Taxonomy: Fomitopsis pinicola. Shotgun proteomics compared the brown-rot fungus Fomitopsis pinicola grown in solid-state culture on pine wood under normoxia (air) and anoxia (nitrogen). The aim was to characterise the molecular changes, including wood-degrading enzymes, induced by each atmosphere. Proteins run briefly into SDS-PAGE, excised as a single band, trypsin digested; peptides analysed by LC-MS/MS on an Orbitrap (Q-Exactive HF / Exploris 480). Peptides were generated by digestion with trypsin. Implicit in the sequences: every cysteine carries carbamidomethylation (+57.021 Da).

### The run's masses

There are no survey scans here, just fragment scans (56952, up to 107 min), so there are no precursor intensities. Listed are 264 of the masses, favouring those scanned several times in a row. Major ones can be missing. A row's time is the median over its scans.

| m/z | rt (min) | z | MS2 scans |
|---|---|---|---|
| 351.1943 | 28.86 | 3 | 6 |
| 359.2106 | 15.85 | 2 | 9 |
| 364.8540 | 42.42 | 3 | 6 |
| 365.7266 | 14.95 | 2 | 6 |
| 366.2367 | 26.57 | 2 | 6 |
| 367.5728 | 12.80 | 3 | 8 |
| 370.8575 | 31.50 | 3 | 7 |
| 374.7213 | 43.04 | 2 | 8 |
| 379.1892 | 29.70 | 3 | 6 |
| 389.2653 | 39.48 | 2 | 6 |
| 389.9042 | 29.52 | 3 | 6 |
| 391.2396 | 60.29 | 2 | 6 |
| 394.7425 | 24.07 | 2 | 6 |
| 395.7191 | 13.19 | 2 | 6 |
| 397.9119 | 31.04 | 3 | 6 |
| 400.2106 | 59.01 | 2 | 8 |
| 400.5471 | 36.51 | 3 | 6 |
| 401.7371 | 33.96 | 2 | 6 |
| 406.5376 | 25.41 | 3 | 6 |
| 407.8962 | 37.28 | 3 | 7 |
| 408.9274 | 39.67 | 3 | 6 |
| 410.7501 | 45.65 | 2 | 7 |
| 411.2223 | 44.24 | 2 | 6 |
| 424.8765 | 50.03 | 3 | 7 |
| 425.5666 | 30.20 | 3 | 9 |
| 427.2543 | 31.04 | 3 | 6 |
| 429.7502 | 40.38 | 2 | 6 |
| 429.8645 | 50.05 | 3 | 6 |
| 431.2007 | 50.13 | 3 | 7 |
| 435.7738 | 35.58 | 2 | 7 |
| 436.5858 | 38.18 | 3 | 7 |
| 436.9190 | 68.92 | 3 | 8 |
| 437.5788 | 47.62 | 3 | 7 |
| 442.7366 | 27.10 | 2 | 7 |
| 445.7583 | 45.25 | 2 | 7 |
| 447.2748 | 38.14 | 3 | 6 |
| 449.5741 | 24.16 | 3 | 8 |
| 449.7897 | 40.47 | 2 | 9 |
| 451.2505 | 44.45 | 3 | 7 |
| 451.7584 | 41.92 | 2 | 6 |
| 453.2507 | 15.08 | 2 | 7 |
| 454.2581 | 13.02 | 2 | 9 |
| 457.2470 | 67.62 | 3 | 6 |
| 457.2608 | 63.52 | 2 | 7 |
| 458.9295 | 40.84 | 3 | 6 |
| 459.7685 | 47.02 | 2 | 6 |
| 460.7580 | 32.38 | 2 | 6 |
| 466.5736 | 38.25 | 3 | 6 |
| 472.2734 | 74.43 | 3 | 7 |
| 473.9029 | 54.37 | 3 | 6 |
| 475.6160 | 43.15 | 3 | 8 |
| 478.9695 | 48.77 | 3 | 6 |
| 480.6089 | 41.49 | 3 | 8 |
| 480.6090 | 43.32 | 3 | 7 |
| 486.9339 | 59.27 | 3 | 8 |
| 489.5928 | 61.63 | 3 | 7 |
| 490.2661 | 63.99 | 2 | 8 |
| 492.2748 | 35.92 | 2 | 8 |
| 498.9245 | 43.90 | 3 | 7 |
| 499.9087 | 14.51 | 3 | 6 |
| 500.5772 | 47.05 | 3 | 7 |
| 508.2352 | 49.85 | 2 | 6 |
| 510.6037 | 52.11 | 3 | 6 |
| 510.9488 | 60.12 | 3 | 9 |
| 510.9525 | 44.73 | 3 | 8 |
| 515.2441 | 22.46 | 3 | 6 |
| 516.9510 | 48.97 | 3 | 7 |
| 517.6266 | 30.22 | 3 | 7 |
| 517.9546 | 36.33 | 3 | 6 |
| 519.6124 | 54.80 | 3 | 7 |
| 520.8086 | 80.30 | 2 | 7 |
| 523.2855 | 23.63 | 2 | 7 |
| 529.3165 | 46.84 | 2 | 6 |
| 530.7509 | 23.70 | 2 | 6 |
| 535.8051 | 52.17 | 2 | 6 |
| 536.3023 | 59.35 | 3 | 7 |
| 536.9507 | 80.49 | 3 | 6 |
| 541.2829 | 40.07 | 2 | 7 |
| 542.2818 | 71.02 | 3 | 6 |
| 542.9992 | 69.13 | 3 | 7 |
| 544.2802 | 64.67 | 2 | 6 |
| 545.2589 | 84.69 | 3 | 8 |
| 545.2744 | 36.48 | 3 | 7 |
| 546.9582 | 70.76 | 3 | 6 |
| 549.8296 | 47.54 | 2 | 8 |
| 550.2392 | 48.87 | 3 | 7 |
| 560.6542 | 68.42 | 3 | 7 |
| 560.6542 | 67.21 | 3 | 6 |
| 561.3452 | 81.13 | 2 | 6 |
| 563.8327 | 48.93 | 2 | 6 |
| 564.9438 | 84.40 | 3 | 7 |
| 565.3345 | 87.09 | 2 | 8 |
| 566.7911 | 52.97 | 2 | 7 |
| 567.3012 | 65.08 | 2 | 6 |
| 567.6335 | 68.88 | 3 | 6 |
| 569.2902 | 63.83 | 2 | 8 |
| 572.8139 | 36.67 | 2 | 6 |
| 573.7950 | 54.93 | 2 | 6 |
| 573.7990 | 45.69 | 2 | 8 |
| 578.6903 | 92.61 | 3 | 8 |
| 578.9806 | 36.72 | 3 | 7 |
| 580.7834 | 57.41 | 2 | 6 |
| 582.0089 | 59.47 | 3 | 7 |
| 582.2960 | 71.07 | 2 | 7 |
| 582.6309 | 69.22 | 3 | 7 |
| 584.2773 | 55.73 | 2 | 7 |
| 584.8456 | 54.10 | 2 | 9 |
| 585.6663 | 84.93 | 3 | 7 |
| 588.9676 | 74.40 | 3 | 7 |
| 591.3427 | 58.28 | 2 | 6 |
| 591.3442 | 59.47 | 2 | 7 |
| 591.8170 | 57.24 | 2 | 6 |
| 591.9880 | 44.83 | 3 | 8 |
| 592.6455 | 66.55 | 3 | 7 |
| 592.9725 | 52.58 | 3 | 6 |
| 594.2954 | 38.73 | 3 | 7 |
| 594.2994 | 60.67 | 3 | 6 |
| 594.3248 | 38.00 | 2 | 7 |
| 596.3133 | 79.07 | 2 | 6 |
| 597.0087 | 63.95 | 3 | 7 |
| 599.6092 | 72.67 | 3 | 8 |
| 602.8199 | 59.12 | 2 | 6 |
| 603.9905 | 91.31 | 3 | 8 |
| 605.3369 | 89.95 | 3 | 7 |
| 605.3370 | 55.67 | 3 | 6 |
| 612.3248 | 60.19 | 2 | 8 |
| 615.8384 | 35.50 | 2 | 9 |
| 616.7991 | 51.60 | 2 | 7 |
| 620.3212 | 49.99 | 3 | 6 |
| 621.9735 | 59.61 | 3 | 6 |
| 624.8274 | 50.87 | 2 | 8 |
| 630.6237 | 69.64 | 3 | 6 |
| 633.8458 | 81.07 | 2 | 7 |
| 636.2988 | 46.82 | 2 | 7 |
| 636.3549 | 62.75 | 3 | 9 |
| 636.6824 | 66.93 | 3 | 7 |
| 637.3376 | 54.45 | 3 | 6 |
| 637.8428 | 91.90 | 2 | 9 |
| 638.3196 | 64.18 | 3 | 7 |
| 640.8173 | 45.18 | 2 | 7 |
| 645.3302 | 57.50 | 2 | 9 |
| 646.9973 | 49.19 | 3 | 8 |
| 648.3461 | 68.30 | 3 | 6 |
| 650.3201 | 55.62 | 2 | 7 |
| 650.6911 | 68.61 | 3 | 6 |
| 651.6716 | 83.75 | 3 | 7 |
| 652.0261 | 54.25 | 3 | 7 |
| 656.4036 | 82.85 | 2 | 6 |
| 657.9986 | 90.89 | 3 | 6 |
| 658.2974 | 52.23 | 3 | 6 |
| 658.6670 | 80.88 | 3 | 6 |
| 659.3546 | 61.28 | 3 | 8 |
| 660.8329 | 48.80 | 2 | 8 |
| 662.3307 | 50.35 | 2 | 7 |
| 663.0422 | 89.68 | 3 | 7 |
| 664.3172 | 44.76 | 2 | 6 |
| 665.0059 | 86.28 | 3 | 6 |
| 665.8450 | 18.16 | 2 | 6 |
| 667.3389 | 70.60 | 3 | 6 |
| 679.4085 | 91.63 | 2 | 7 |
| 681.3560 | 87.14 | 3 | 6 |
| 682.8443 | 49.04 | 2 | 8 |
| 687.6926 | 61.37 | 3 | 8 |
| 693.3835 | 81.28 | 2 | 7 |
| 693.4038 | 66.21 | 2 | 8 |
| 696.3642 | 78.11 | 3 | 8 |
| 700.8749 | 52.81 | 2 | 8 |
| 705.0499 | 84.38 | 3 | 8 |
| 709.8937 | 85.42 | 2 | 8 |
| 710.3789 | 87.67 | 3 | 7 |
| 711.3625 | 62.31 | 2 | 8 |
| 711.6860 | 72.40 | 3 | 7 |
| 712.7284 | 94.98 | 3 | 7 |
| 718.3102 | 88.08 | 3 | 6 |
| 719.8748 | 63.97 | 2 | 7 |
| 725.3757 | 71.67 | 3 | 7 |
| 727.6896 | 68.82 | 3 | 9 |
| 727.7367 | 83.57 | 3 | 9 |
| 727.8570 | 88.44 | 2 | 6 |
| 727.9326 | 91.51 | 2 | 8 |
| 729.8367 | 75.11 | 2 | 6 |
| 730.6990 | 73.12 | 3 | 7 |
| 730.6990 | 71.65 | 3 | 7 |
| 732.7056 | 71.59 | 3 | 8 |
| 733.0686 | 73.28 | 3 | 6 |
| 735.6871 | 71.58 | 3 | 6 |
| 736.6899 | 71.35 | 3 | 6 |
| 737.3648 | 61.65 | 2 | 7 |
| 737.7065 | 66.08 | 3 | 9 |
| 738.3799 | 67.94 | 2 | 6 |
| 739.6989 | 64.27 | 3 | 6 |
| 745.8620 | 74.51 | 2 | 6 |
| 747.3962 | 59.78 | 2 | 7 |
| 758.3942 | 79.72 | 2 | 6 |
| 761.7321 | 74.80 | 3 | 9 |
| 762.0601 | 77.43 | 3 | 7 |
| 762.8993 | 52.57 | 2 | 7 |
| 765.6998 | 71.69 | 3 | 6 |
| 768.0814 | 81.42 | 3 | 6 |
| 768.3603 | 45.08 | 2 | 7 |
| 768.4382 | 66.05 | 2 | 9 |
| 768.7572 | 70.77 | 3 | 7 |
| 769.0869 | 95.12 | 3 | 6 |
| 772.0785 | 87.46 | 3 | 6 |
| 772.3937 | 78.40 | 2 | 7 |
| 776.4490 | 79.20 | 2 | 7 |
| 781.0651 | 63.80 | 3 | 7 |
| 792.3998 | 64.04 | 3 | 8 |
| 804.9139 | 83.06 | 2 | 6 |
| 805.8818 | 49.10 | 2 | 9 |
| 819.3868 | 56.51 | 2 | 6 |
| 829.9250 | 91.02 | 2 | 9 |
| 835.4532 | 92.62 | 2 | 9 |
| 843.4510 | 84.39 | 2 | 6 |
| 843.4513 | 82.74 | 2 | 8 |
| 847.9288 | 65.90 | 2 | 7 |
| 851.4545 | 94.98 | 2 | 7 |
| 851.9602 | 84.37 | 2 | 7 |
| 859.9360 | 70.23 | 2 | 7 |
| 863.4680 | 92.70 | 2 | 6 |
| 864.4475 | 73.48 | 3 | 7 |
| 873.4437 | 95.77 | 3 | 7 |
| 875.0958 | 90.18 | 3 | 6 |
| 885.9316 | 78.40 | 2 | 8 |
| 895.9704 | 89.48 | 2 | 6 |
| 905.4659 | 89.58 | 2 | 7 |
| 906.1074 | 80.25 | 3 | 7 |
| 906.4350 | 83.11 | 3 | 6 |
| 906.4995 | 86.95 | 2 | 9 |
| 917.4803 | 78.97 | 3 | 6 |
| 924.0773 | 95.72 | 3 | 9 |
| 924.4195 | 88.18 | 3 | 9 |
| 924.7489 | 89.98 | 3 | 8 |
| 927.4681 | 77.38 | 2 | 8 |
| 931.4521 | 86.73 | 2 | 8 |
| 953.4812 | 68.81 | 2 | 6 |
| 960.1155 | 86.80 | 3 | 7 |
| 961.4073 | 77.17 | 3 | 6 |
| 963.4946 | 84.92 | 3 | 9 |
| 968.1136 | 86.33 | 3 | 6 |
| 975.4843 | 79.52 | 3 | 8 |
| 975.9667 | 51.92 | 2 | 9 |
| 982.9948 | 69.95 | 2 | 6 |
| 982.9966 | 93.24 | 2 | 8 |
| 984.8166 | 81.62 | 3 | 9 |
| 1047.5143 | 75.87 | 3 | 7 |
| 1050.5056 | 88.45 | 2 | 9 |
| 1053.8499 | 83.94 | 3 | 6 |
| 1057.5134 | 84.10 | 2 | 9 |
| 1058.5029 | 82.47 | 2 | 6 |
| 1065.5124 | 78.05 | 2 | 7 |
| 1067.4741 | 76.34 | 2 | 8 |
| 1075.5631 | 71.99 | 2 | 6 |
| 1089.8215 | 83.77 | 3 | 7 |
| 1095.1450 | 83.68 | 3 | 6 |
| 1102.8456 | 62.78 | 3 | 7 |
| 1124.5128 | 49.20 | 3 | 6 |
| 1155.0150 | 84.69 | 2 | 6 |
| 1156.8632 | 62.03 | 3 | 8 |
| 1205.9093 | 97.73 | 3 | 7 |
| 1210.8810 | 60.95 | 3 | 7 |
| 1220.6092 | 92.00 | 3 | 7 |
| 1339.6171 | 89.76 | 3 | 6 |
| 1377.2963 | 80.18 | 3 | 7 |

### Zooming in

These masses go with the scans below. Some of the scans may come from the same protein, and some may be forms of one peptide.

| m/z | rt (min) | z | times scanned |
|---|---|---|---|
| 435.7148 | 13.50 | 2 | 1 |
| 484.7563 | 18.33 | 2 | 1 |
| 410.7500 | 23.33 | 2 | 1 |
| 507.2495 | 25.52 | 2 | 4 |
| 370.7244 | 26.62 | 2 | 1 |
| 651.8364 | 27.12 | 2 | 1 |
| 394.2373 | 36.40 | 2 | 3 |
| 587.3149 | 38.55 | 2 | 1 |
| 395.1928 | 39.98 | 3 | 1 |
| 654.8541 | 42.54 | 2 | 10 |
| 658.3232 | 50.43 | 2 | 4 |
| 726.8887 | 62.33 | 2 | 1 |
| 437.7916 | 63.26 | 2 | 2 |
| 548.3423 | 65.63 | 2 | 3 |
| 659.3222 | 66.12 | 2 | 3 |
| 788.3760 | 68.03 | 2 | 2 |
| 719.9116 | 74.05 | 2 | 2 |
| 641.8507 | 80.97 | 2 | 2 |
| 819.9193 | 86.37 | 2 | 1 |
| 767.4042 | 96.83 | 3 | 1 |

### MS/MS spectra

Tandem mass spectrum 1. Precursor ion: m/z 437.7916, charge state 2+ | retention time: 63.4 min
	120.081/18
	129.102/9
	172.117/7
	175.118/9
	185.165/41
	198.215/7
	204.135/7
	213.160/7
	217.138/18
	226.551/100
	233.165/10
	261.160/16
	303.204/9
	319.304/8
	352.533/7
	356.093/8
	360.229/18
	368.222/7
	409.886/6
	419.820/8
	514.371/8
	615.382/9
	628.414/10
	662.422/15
Sequence: IVFIVVGK
Conf.: almost certain
Lower-ranked matches: none close
Protein: Piwi domain-containing protein (FOMPIDRAFT_1026829, S8EPA5, Fomitopsis schrenkii)
Fragment assignments:
* 120.081 = immonium F
* 129.102 = y1-H2O
* 185.165 = a2
* 204.135 = y2
* 213.160 = b2
* 303.204 = y3
* 360.229 = b3
* 662.422 = y6

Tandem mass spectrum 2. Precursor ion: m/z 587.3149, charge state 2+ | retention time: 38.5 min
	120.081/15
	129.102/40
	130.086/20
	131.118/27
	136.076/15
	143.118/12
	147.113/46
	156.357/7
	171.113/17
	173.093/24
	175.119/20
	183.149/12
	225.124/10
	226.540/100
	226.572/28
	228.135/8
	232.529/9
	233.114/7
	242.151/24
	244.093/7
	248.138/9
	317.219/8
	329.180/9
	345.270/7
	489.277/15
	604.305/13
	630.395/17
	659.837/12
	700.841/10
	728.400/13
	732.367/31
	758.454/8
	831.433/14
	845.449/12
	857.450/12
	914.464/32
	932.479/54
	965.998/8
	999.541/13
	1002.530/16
Sequence: LQSIQDAVSGR
Conf.: almost certain
Lower-ranked matches: none close
Protein: Piwi domain-containing protein (FOMPIDRAFT_1026829, S8EPA5, Fomitopsis schrenkii)
Fragment assignments:
* 175.119 = y1
* 225.124 = b2-NH3
* 242.151 = b2
* 329.180 = b3
* 489.277 = y5
* 604.305 = y6
* 732.367 = y7
* 845.449 = y8
* 914.464 = y9-H2O
* 932.479 = y9

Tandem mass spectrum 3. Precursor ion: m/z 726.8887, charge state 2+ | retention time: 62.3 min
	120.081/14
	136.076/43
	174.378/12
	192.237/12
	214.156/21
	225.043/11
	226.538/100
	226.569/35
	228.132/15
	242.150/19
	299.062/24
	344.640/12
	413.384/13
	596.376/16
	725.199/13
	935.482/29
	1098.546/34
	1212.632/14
Sequence: QLLYSASLDSSIR
Conf.: highly likely
Lower-ranked matches: none close
Protein: Striatin N-terminal domain-containing protein (FOMPIDRAFT_61493, S8EJT3, Fomitopsis schrenkii)
Fragment assignments:
* 136.076 = immonium Y
* 214.156 = a2
* 242.150 = b2
* 935.482 = y9
* 1098.546 = y10

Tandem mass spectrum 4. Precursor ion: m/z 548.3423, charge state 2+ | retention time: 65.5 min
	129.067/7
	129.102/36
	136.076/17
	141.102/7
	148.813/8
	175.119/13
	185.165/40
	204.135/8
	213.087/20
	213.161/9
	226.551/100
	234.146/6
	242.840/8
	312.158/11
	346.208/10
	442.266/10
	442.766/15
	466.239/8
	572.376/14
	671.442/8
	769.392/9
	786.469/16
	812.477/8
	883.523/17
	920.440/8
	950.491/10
Sequence: IVPDVLLAAGK
Conf.: almost certain
Lower-ranked matches: none close
Protein: Citrate synthase (FOMPIDRAFT_1026469, S8DQV0, Fomitopsis schrenkii)
Fragment assignments:
* 129.102 = y1-H2O
* 185.165 = a2
* 204.135 = y2
* 213.161 = b2
* 346.208 = y4
* 442.266 = y9++
* 572.376 = y6
* 671.442 = y7
* 786.469 = y8
* 883.523 = y9

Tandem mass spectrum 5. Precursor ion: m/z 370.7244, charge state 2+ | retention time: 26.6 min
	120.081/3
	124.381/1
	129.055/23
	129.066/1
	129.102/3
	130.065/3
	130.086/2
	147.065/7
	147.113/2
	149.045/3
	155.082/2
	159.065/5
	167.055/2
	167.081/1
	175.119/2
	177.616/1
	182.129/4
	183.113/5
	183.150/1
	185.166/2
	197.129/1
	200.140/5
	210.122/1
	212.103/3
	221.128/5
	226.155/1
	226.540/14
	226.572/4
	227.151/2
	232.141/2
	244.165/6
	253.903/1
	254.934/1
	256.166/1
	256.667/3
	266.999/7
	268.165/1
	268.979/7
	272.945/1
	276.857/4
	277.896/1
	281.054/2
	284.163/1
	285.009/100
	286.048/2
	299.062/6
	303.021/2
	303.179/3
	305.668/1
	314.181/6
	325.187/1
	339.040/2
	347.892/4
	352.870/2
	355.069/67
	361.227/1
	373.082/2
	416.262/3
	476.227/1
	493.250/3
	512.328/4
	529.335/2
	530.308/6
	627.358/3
Sequence: LPNIAGR
Conf.: highly likely
Lower-ranked matches: none close
Protein: Citrate synthase (FOMPIDRAFT_1026469, S8DQV0, Fomitopsis schrenkii)
Fragment assignments:
* 175.119 = y1
* 183.150 = a2
* 232.141 = y2
* 303.179 = y3
* 305.668 = y6-NH3++
* 314.181 = y6++
* 325.187 = b3
* 416.262 = y4
* 530.308 = y5
* 627.358 = y6

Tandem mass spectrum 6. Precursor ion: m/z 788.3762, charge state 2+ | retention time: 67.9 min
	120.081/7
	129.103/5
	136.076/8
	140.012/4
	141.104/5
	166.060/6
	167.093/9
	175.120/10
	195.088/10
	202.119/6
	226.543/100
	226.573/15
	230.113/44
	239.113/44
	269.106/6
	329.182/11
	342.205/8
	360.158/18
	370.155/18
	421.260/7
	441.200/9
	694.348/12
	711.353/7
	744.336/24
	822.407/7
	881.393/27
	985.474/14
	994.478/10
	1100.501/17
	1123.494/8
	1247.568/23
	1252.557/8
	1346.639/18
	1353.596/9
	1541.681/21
Sequence: TQVFDYQASDFVR
Conf.: almost certain
Lower-ranked matches: none close
Protein: Piwi domain-containing protein (FOMPIDRAFT_1026829, S8EPA5, Fomitopsis schrenkii)
Fragment assignments:
* 120.081 = immonium F
* 136.076 = immonium Y
* 175.120 = y1
* 202.119 = a2
* 230.113 = b2
* 329.182 = b3
* 421.260 = y3
* 694.348 = y6
* 822.407 = y7
* 985.474 = y8
* 1100.501 = y9
* 1247.568 = y10
* 1346.639 = y11
Probably co-isolated: THMLDLISTTEEIHYENYR/3 at m/z 789.04, with b2 239.113, b3 370.155, b6 711.353, y5 744.336, y6 881.393, y7 994.478, y9 1252.557, y12 1541.681

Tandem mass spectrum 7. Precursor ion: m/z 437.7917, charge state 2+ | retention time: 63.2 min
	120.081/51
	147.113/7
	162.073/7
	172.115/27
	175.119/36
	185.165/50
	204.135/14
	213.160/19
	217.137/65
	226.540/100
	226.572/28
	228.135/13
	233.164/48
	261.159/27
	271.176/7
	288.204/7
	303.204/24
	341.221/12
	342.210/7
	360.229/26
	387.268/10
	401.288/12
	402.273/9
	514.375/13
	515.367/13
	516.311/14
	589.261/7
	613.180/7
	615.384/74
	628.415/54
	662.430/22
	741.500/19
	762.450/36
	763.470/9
The same precursor as scan 1 and at about the same time. Recurring here: that scan's b2, b3, y2, y3 and y6.
Sequence: IVFIVVGK
Conf.: almost certain
Lower-ranked matches: none close
Protein: Piwi domain-containing protein (FOMPIDRAFT_1026829, S8EPA5, Fomitopsis schrenkii)
Fragment assignments:
* 120.081 = immonium F
* 147.113 = y1
* 185.165 = a2
* 204.135 = y2
* 213.160 = b2
* 303.204 = y3
* 360.229 = b3
* 402.273 = y4
* 662.430 = y6
Probably co-isolated: MINLIIR/2 at m/z 436.77, with y1 175.119, y2 288.204, y3 401.288, y4 514.375, y5 628.415, y6 741.500

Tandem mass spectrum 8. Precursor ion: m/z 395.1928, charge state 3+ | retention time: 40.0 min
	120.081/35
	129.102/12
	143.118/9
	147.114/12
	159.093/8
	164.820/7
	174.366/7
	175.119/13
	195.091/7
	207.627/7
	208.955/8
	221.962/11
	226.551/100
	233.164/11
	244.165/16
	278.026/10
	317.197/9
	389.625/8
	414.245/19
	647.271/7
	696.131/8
Sequence: SPHDWFPAAR
Conf.: more likely than not
Lower-ranked matches: none close
Protein: FAD dependent oxidoreductase domain-containing protein (FOMPIDRAFT_93426, S8DNT0, Fomitopsis schrenkii), if the peptide is right
Fragment assignments:
* 120.081 = immonium F
* 159.093 = immonium W
* 175.119 = y1
* 207.627 = y4++
* 317.197 = y3
* 414.245 = y4

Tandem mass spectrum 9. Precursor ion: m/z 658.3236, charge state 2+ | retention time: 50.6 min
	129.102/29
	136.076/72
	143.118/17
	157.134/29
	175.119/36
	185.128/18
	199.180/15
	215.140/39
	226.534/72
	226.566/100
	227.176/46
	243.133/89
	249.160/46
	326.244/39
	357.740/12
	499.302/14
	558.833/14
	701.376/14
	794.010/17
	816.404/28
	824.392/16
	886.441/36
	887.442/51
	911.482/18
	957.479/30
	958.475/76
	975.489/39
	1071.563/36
Sequence: none found

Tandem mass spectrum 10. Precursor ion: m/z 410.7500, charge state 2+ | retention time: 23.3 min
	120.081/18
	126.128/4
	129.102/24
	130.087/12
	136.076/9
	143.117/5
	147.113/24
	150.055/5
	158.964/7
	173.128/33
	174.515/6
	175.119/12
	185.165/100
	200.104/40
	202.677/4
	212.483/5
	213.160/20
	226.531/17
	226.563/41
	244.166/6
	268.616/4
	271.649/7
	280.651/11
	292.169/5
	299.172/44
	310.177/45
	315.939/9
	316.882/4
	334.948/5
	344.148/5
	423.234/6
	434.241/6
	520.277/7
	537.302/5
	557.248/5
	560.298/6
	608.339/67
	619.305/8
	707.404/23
Sequence: LVAQVYK
Conf.: highly likely
Lower-ranked matches: none close
Protein: Citrate synthase (FOMPIDRAFT_1026469, S8DQV0, Fomitopsis schrenkii)
Fragment assignments:
* 129.102 = y1-H2O
* 130.087 = y1-NH3
* 136.076 = immonium Y
* 147.113 = y1
* 185.165 = a2
* 200.104 = AQ internal
* 213.160 = b2
* 299.172 = VAQ internal
* 310.177 = y2
* 520.277 = y4-NH3
* 537.302 = y4
* 608.339 = y5
* 707.404 = y6

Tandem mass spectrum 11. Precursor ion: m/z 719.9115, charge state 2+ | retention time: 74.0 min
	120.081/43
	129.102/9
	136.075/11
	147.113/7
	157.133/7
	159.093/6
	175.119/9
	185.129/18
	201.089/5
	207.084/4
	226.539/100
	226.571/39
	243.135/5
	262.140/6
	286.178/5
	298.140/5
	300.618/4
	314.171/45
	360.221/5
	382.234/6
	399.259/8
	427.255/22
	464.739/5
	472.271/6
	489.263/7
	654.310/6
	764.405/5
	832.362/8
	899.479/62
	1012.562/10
Sequence: IAELIPAELENVK
Conf.: almost certain
Lower-ranked matches: none close
Protein: Citrate synthase (FOMPIDRAFT_1026469, S8DQV0, Fomitopsis schrenkii)
Fragment assignments:
* 129.102 = y1-H2O
* 147.113 = y1
* 157.133 = a2
* 185.129 = b2
* 286.178 = a3
* 298.140 = PAE internal
* 314.171 = b3
* 360.221 = y3
* 399.259 = a4
* 427.255 = b4
* 489.263 = y4
* 654.310 = PAELEN internal
* 899.479 = y8
* 1012.562 = y9

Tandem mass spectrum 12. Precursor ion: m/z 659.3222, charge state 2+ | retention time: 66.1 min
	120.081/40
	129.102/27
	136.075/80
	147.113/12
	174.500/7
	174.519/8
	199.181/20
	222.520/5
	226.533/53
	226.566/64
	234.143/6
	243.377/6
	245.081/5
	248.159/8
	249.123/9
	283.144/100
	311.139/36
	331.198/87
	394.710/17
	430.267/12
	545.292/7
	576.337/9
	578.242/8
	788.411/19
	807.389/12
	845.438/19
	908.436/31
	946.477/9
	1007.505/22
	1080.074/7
Sequence: YFVTFDDVPSK
Conf.: almost certain
Lower-ranked matches: none close
Protein: ABM domain-containing protein (FOMPIDRAFT_1026285, S8DL44, Fomitopsis schrenkii)
Fragment assignments:
* 120.081 = immonium F
* 129.102 = y1-H2O
* 136.075 = immonium Y
* 147.113 = y1
* 234.143 = y2
* 249.123 = TF internal
* 283.144 = a2
* 311.139 = b2
* 331.198 = y3
* 430.267 = y4
* 545.292 = y5
* 807.389 = y7
* 908.436 = y8
* 1007.505 = y9
Probably co-isolated: LIKEFLESATGPDNTLTK/3 at m/z 659.69, with y2 248.159, y5 576.337, y7 788.411, y8 845.438, y9 946.477

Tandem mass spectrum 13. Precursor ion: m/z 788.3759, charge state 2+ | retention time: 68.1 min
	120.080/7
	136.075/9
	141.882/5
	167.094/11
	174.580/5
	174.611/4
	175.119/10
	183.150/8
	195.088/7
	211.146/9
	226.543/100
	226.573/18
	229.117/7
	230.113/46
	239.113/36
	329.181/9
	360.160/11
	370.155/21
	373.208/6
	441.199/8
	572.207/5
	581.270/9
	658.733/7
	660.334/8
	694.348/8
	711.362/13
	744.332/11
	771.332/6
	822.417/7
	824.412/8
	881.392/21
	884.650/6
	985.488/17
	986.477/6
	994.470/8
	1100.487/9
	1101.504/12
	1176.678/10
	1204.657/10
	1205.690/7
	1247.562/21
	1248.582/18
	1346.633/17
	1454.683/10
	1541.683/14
The same precursor as scan 6 and at about the same time. The peaks in common include that scan's b3, y1, y6, y7, y8, y9, y10 and y11.
Sequence: TQVFDYQASDFVR
Conf.: almost certain
Lower-ranked matches: none close
Protein: Piwi domain-containing protein (FOMPIDRAFT_1026829, S8EPA5, Fomitopsis schrenkii)
Fragment assignments:
* 120.080 = immonium F
* 136.075 = immonium Y
* 175.119 = y1
* 230.113 = b2
* 329.181 = b3
* 694.348 = y6
* 822.417 = y7
* 985.488 = y8
* 1100.487 = y9
* 1247.562 = y10
* 1346.633 = y11
Probably co-isolated: THMLDLISTTEEIHYENYR/3 at m/z 789.04, with b2 239.113, b3 370.155, y4 581.270, y5 744.332, y6 881.392, y7 994.470, y12 1541.683

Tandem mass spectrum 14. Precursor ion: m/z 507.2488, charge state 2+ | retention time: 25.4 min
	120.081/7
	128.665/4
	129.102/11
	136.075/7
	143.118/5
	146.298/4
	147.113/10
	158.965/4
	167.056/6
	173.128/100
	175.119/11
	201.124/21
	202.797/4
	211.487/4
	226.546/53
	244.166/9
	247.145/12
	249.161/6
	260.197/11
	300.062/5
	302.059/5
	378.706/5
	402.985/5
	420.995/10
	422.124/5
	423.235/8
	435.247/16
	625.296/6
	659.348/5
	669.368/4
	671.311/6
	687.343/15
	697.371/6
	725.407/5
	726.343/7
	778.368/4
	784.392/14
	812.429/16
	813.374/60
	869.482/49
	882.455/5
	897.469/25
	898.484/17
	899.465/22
Sequence: TVSTSDFTR
Conf.: almost certain
Lower-ranked matches: none close
Protein: ABM domain-containing protein (FOMPIDRAFT_1026285, S8DL44, Fomitopsis schrenkii)
Fragment assignments:
* 120.081 = immonium F
* 173.128 = a2
* 175.119 = y1
* 201.124 = b2
* 423.235 = y3
* 625.296 = y5
* 726.343 = y6
* 813.374 = y7
Probably co-isolated: LSSNREPLP/2 at m/z 506.77, with b6 687.343, b7 784.392, y7 812.429, y8 899.465

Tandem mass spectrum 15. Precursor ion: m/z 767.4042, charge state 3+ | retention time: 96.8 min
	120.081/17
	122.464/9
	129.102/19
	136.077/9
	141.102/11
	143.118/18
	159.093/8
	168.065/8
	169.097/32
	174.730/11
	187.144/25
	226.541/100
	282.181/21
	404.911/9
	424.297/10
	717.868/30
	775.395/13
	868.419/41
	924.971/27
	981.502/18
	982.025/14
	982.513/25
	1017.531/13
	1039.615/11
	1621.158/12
Sequence: GLPALIWDGSVLDADEGIRFR
Conf.: highly likely
Lower-ranked matches: none close
Protein: Citrate synthase (FOMPIDRAFT_1026469, S8DQV0, Fomitopsis schrenkii)
Fragment assignments:
* 120.081 = immonium F
* 143.118 = a2
* 159.093 = immonium W
* 282.181 = LPA internal
* 717.868 = y13++
* 775.395 = y14++
* 868.419 = y15++
* 924.971 = y16++
* 981.502 = y17++

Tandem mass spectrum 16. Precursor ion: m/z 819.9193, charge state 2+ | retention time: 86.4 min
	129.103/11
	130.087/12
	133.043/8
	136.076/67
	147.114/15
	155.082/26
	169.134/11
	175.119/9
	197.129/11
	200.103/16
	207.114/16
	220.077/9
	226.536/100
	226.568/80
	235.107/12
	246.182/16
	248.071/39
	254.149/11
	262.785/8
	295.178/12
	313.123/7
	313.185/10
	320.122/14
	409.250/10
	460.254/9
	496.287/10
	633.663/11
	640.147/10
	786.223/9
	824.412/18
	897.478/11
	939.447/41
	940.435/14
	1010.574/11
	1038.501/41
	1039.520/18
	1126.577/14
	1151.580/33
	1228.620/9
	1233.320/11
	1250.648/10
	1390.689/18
Sequence: SFGPVLVDQLYGGMR
Conf.: almost certain
Lower-ranked matches: none close
Protein: Citrate synthase (FOMPIDRAFT_1026469, S8DQV0, Fomitopsis schrenkii)
Fragment assignments:
* 136.076 = immonium Y
* 175.119 = y1
* 207.114 = a2
* 235.107 = b2
* 254.149 = GPV internal
* 824.412 = y7
* 939.447 = y8
* 1038.501 = y9
* 1151.580 = y10
* 1250.648 = y11

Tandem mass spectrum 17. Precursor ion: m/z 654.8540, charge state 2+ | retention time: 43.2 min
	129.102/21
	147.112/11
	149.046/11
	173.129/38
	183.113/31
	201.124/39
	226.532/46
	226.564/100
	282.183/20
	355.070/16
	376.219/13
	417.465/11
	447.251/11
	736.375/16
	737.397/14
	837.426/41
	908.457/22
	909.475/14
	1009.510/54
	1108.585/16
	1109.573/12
Sequence: no reliable match

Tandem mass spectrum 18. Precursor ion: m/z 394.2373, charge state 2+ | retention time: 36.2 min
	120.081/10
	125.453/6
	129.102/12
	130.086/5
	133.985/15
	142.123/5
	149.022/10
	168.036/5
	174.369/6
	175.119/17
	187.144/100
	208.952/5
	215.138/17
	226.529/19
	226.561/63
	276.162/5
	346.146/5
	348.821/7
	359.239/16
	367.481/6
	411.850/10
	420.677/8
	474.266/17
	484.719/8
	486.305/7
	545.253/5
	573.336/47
Sequence: unknown

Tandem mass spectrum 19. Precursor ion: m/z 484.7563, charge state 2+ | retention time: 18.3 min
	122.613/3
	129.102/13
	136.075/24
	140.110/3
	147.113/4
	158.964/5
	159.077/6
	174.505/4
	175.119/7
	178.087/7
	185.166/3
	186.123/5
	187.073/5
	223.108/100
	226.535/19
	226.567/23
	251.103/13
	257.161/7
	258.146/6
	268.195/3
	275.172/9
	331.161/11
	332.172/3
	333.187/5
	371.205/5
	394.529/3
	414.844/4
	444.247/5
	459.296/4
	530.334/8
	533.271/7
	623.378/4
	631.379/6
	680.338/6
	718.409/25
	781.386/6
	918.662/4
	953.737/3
Sequence: SYSTAAIQK
Conf.: almost certain
Lower-ranked matches: none close
Protein: Citrate synthase (FOMPIDRAFT_1026469, S8DQV0, Fomitopsis schrenkii)
Fragment assignments:
* 129.102 = y1-H2O
* 136.075 = immonium Y
* 147.113 = y1
* 223.108 = a2
* 251.103 = b2
* 257.161 = y2-H2O
* 258.146 = y2-NH3
* 275.172 = y2
* 331.161 = STAA internal
* 459.296 = y4
* 530.334 = y5
* 631.379 = y6
* 718.409 = y7

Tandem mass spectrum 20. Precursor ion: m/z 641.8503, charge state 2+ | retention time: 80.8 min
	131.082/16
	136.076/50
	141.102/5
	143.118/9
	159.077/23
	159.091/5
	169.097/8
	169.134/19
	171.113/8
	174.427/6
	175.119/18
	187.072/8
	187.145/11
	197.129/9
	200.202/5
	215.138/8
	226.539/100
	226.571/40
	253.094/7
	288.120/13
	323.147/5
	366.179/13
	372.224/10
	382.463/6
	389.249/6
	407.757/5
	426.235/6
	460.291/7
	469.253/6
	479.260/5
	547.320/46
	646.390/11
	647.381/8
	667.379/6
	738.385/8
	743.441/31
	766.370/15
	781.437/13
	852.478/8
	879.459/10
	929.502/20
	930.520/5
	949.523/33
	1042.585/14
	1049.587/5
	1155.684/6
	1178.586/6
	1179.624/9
Sequence: GLYPANVVFFR
Conf.: almost certain
Lower-ranked matches: none close
Protein: Piwi domain-containing protein (FOMPIDRAFT_1026829, S8EPA5, Fomitopsis schrenkii)
Fragment assignments:
* 136.076 = immonium Y
* 143.118 = a2
* 171.113 = b2
* 175.119 = y1
* 469.253 = y3
* 781.437 = y6
* 852.478 = y7
* 949.523 = y8
Probably co-isolated: TGELLDHILGEPVSATLR/3 at m/z 641.02, with b2 159.077, b3 288.120, y3 389.249, y4 460.291, y5 547.320, y6 646.390, y7 743.441, b7 766.370, b8 879.459, y9 929.502, y10 1042.585

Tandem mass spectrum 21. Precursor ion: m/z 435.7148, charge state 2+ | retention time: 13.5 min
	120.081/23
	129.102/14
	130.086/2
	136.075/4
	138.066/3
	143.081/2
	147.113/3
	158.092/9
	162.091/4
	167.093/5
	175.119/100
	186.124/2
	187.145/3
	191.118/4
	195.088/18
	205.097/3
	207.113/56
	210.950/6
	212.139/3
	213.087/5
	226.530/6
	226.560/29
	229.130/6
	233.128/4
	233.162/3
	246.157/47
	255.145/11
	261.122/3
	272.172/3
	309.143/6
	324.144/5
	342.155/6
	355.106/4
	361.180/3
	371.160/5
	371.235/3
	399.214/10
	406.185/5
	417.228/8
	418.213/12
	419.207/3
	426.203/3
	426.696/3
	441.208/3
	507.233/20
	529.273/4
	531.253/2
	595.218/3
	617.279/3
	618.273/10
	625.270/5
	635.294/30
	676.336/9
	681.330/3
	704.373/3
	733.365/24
Sequence: HGFAPDAR
Conf.: almost certain
Lower-ranked matches: none close
Protein: Piwi domain-containing protein (FOMPIDRAFT_1026829, S8EPA5, Fomitopsis schrenkii)
Fragment assignments:
* 120.081 = immonium F
* 158.092 = y1-NH3
* 167.093 = a2
* 175.119 = y1
* 195.088 = b2
* 205.097 = GF internal
* 213.087 = PD internal
* 229.130 = y2-NH3
* 246.157 = y2
* 324.144 = b3-H2O
* 342.155 = b3
* 361.180 = y3
* 441.208 = y4-NH3
* 529.273 = y5
* 625.270 = b6
* 676.336 = y6
* 733.365 = y7

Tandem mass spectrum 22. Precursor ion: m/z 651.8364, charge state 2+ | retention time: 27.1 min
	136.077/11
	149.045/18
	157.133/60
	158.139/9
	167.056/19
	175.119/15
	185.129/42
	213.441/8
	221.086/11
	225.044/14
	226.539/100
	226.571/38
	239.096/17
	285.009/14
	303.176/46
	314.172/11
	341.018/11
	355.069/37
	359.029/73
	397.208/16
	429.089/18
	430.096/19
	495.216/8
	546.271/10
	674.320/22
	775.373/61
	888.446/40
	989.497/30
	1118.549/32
Sequence: ALETLTQQDQR
Conf.: almost certain
Lower-ranked matches: none close
Protein: Piwi domain-containing protein (FOMPIDRAFT_1026829, S8EPA5, Fomitopsis schrenkii)
Fragment assignments:
* 157.133 = a2
* 158.139 = a2 iso1
* 175.119 = y1
* 185.129 = b2
* 303.176 = y2
* 314.172 = b3
* 397.208 = b4-H2O
* 546.271 = y4
* 674.320 = y5
* 775.373 = y6
* 888.446 = y7
* 989.497 = y8
* 1118.549 = y9

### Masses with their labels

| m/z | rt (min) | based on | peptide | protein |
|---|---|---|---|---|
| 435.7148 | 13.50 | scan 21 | HGFAPDAR | Piwi domain-containing protein (S8EPA5) |
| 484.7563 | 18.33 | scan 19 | SYSTAAIQK | Citrate synthase (S8DQV0) |
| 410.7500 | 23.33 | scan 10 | LVAQVYK | Citrate synthase (S8DQV0) |
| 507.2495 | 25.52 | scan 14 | TVSTSDFTR | ABM domain-containing protein (S8DL44) |
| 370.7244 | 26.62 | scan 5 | LPNIAGR | Citrate synthase (S8DQV0) |
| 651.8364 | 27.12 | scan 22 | ALETLTQQDQR | Piwi domain-containing protein (S8EPA5) |
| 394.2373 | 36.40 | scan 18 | unlabelled | - |
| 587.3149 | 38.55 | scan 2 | LQSIQDAVSGR | Piwi domain-containing protein (S8EPA5) |
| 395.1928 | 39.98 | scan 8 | SPHDWFPAAR (uncertain) | FAD dependent oxidoreductase domain-containing protein (S8DNT0), if the peptide is right |
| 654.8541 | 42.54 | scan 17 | unlabelled | - |
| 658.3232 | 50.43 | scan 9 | unlabelled | - |
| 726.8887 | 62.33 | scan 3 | QLLYSASLDSSIR | Striatin N-terminal domain-containing protein (S8EJT3) |
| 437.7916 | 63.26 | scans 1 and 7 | IVFIVVGK | Piwi domain-containing protein (S8EPA5) |
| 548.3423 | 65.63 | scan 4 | IVPDVLLAAGK | Citrate synthase (S8DQV0) |
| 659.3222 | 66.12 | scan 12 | YFVTFDDVPSK | ABM domain-containing protein (S8DL44) |
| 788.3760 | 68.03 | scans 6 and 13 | TQVFDYQASDFVR | Piwi domain-containing protein (S8EPA5) |
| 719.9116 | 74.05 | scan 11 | IAELIPAELENVK | Citrate synthase (S8DQV0) |
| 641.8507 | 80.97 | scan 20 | GLYPANVVFFR | Piwi domain-containing protein (S8EPA5) |
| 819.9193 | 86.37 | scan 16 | SFGPVLVDQLYGGMR | Citrate synthase (S8DQV0) |
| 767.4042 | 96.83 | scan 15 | GLPALIWDGSVLDADEGIRFR | Citrate synthase (S8DQV0) |

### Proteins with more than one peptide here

- Scans 1, 2, 6, 7, 13, 20, 21 and 22: 6 peptides of Piwi domain-containing protein (FOMPIDRAFT_1026829, S8EPA5, Fomitopsis schrenkii). These scans cover residues 18-25, 90-100, 216-239, 476-486 and 539-546 of its 704 residues.
- Scans 4, 5, 10, 11, 15, 16 and 19: 7 peptides of Citrate synthase (FOMPIDRAFT_1026469, S8DQV0, Fomitopsis schrenkii). These scans cover residues 36-48, 58-93, 208-214, 375-392 and 450-458 of its 464 residues.
- Scans 12 and 14: 2 peptides of ABM domain-containing protein (FOMPIDRAFT_1026285, S8DL44, Fomitopsis schrenkii). These scans cover residues 81-100 of its 203 residues.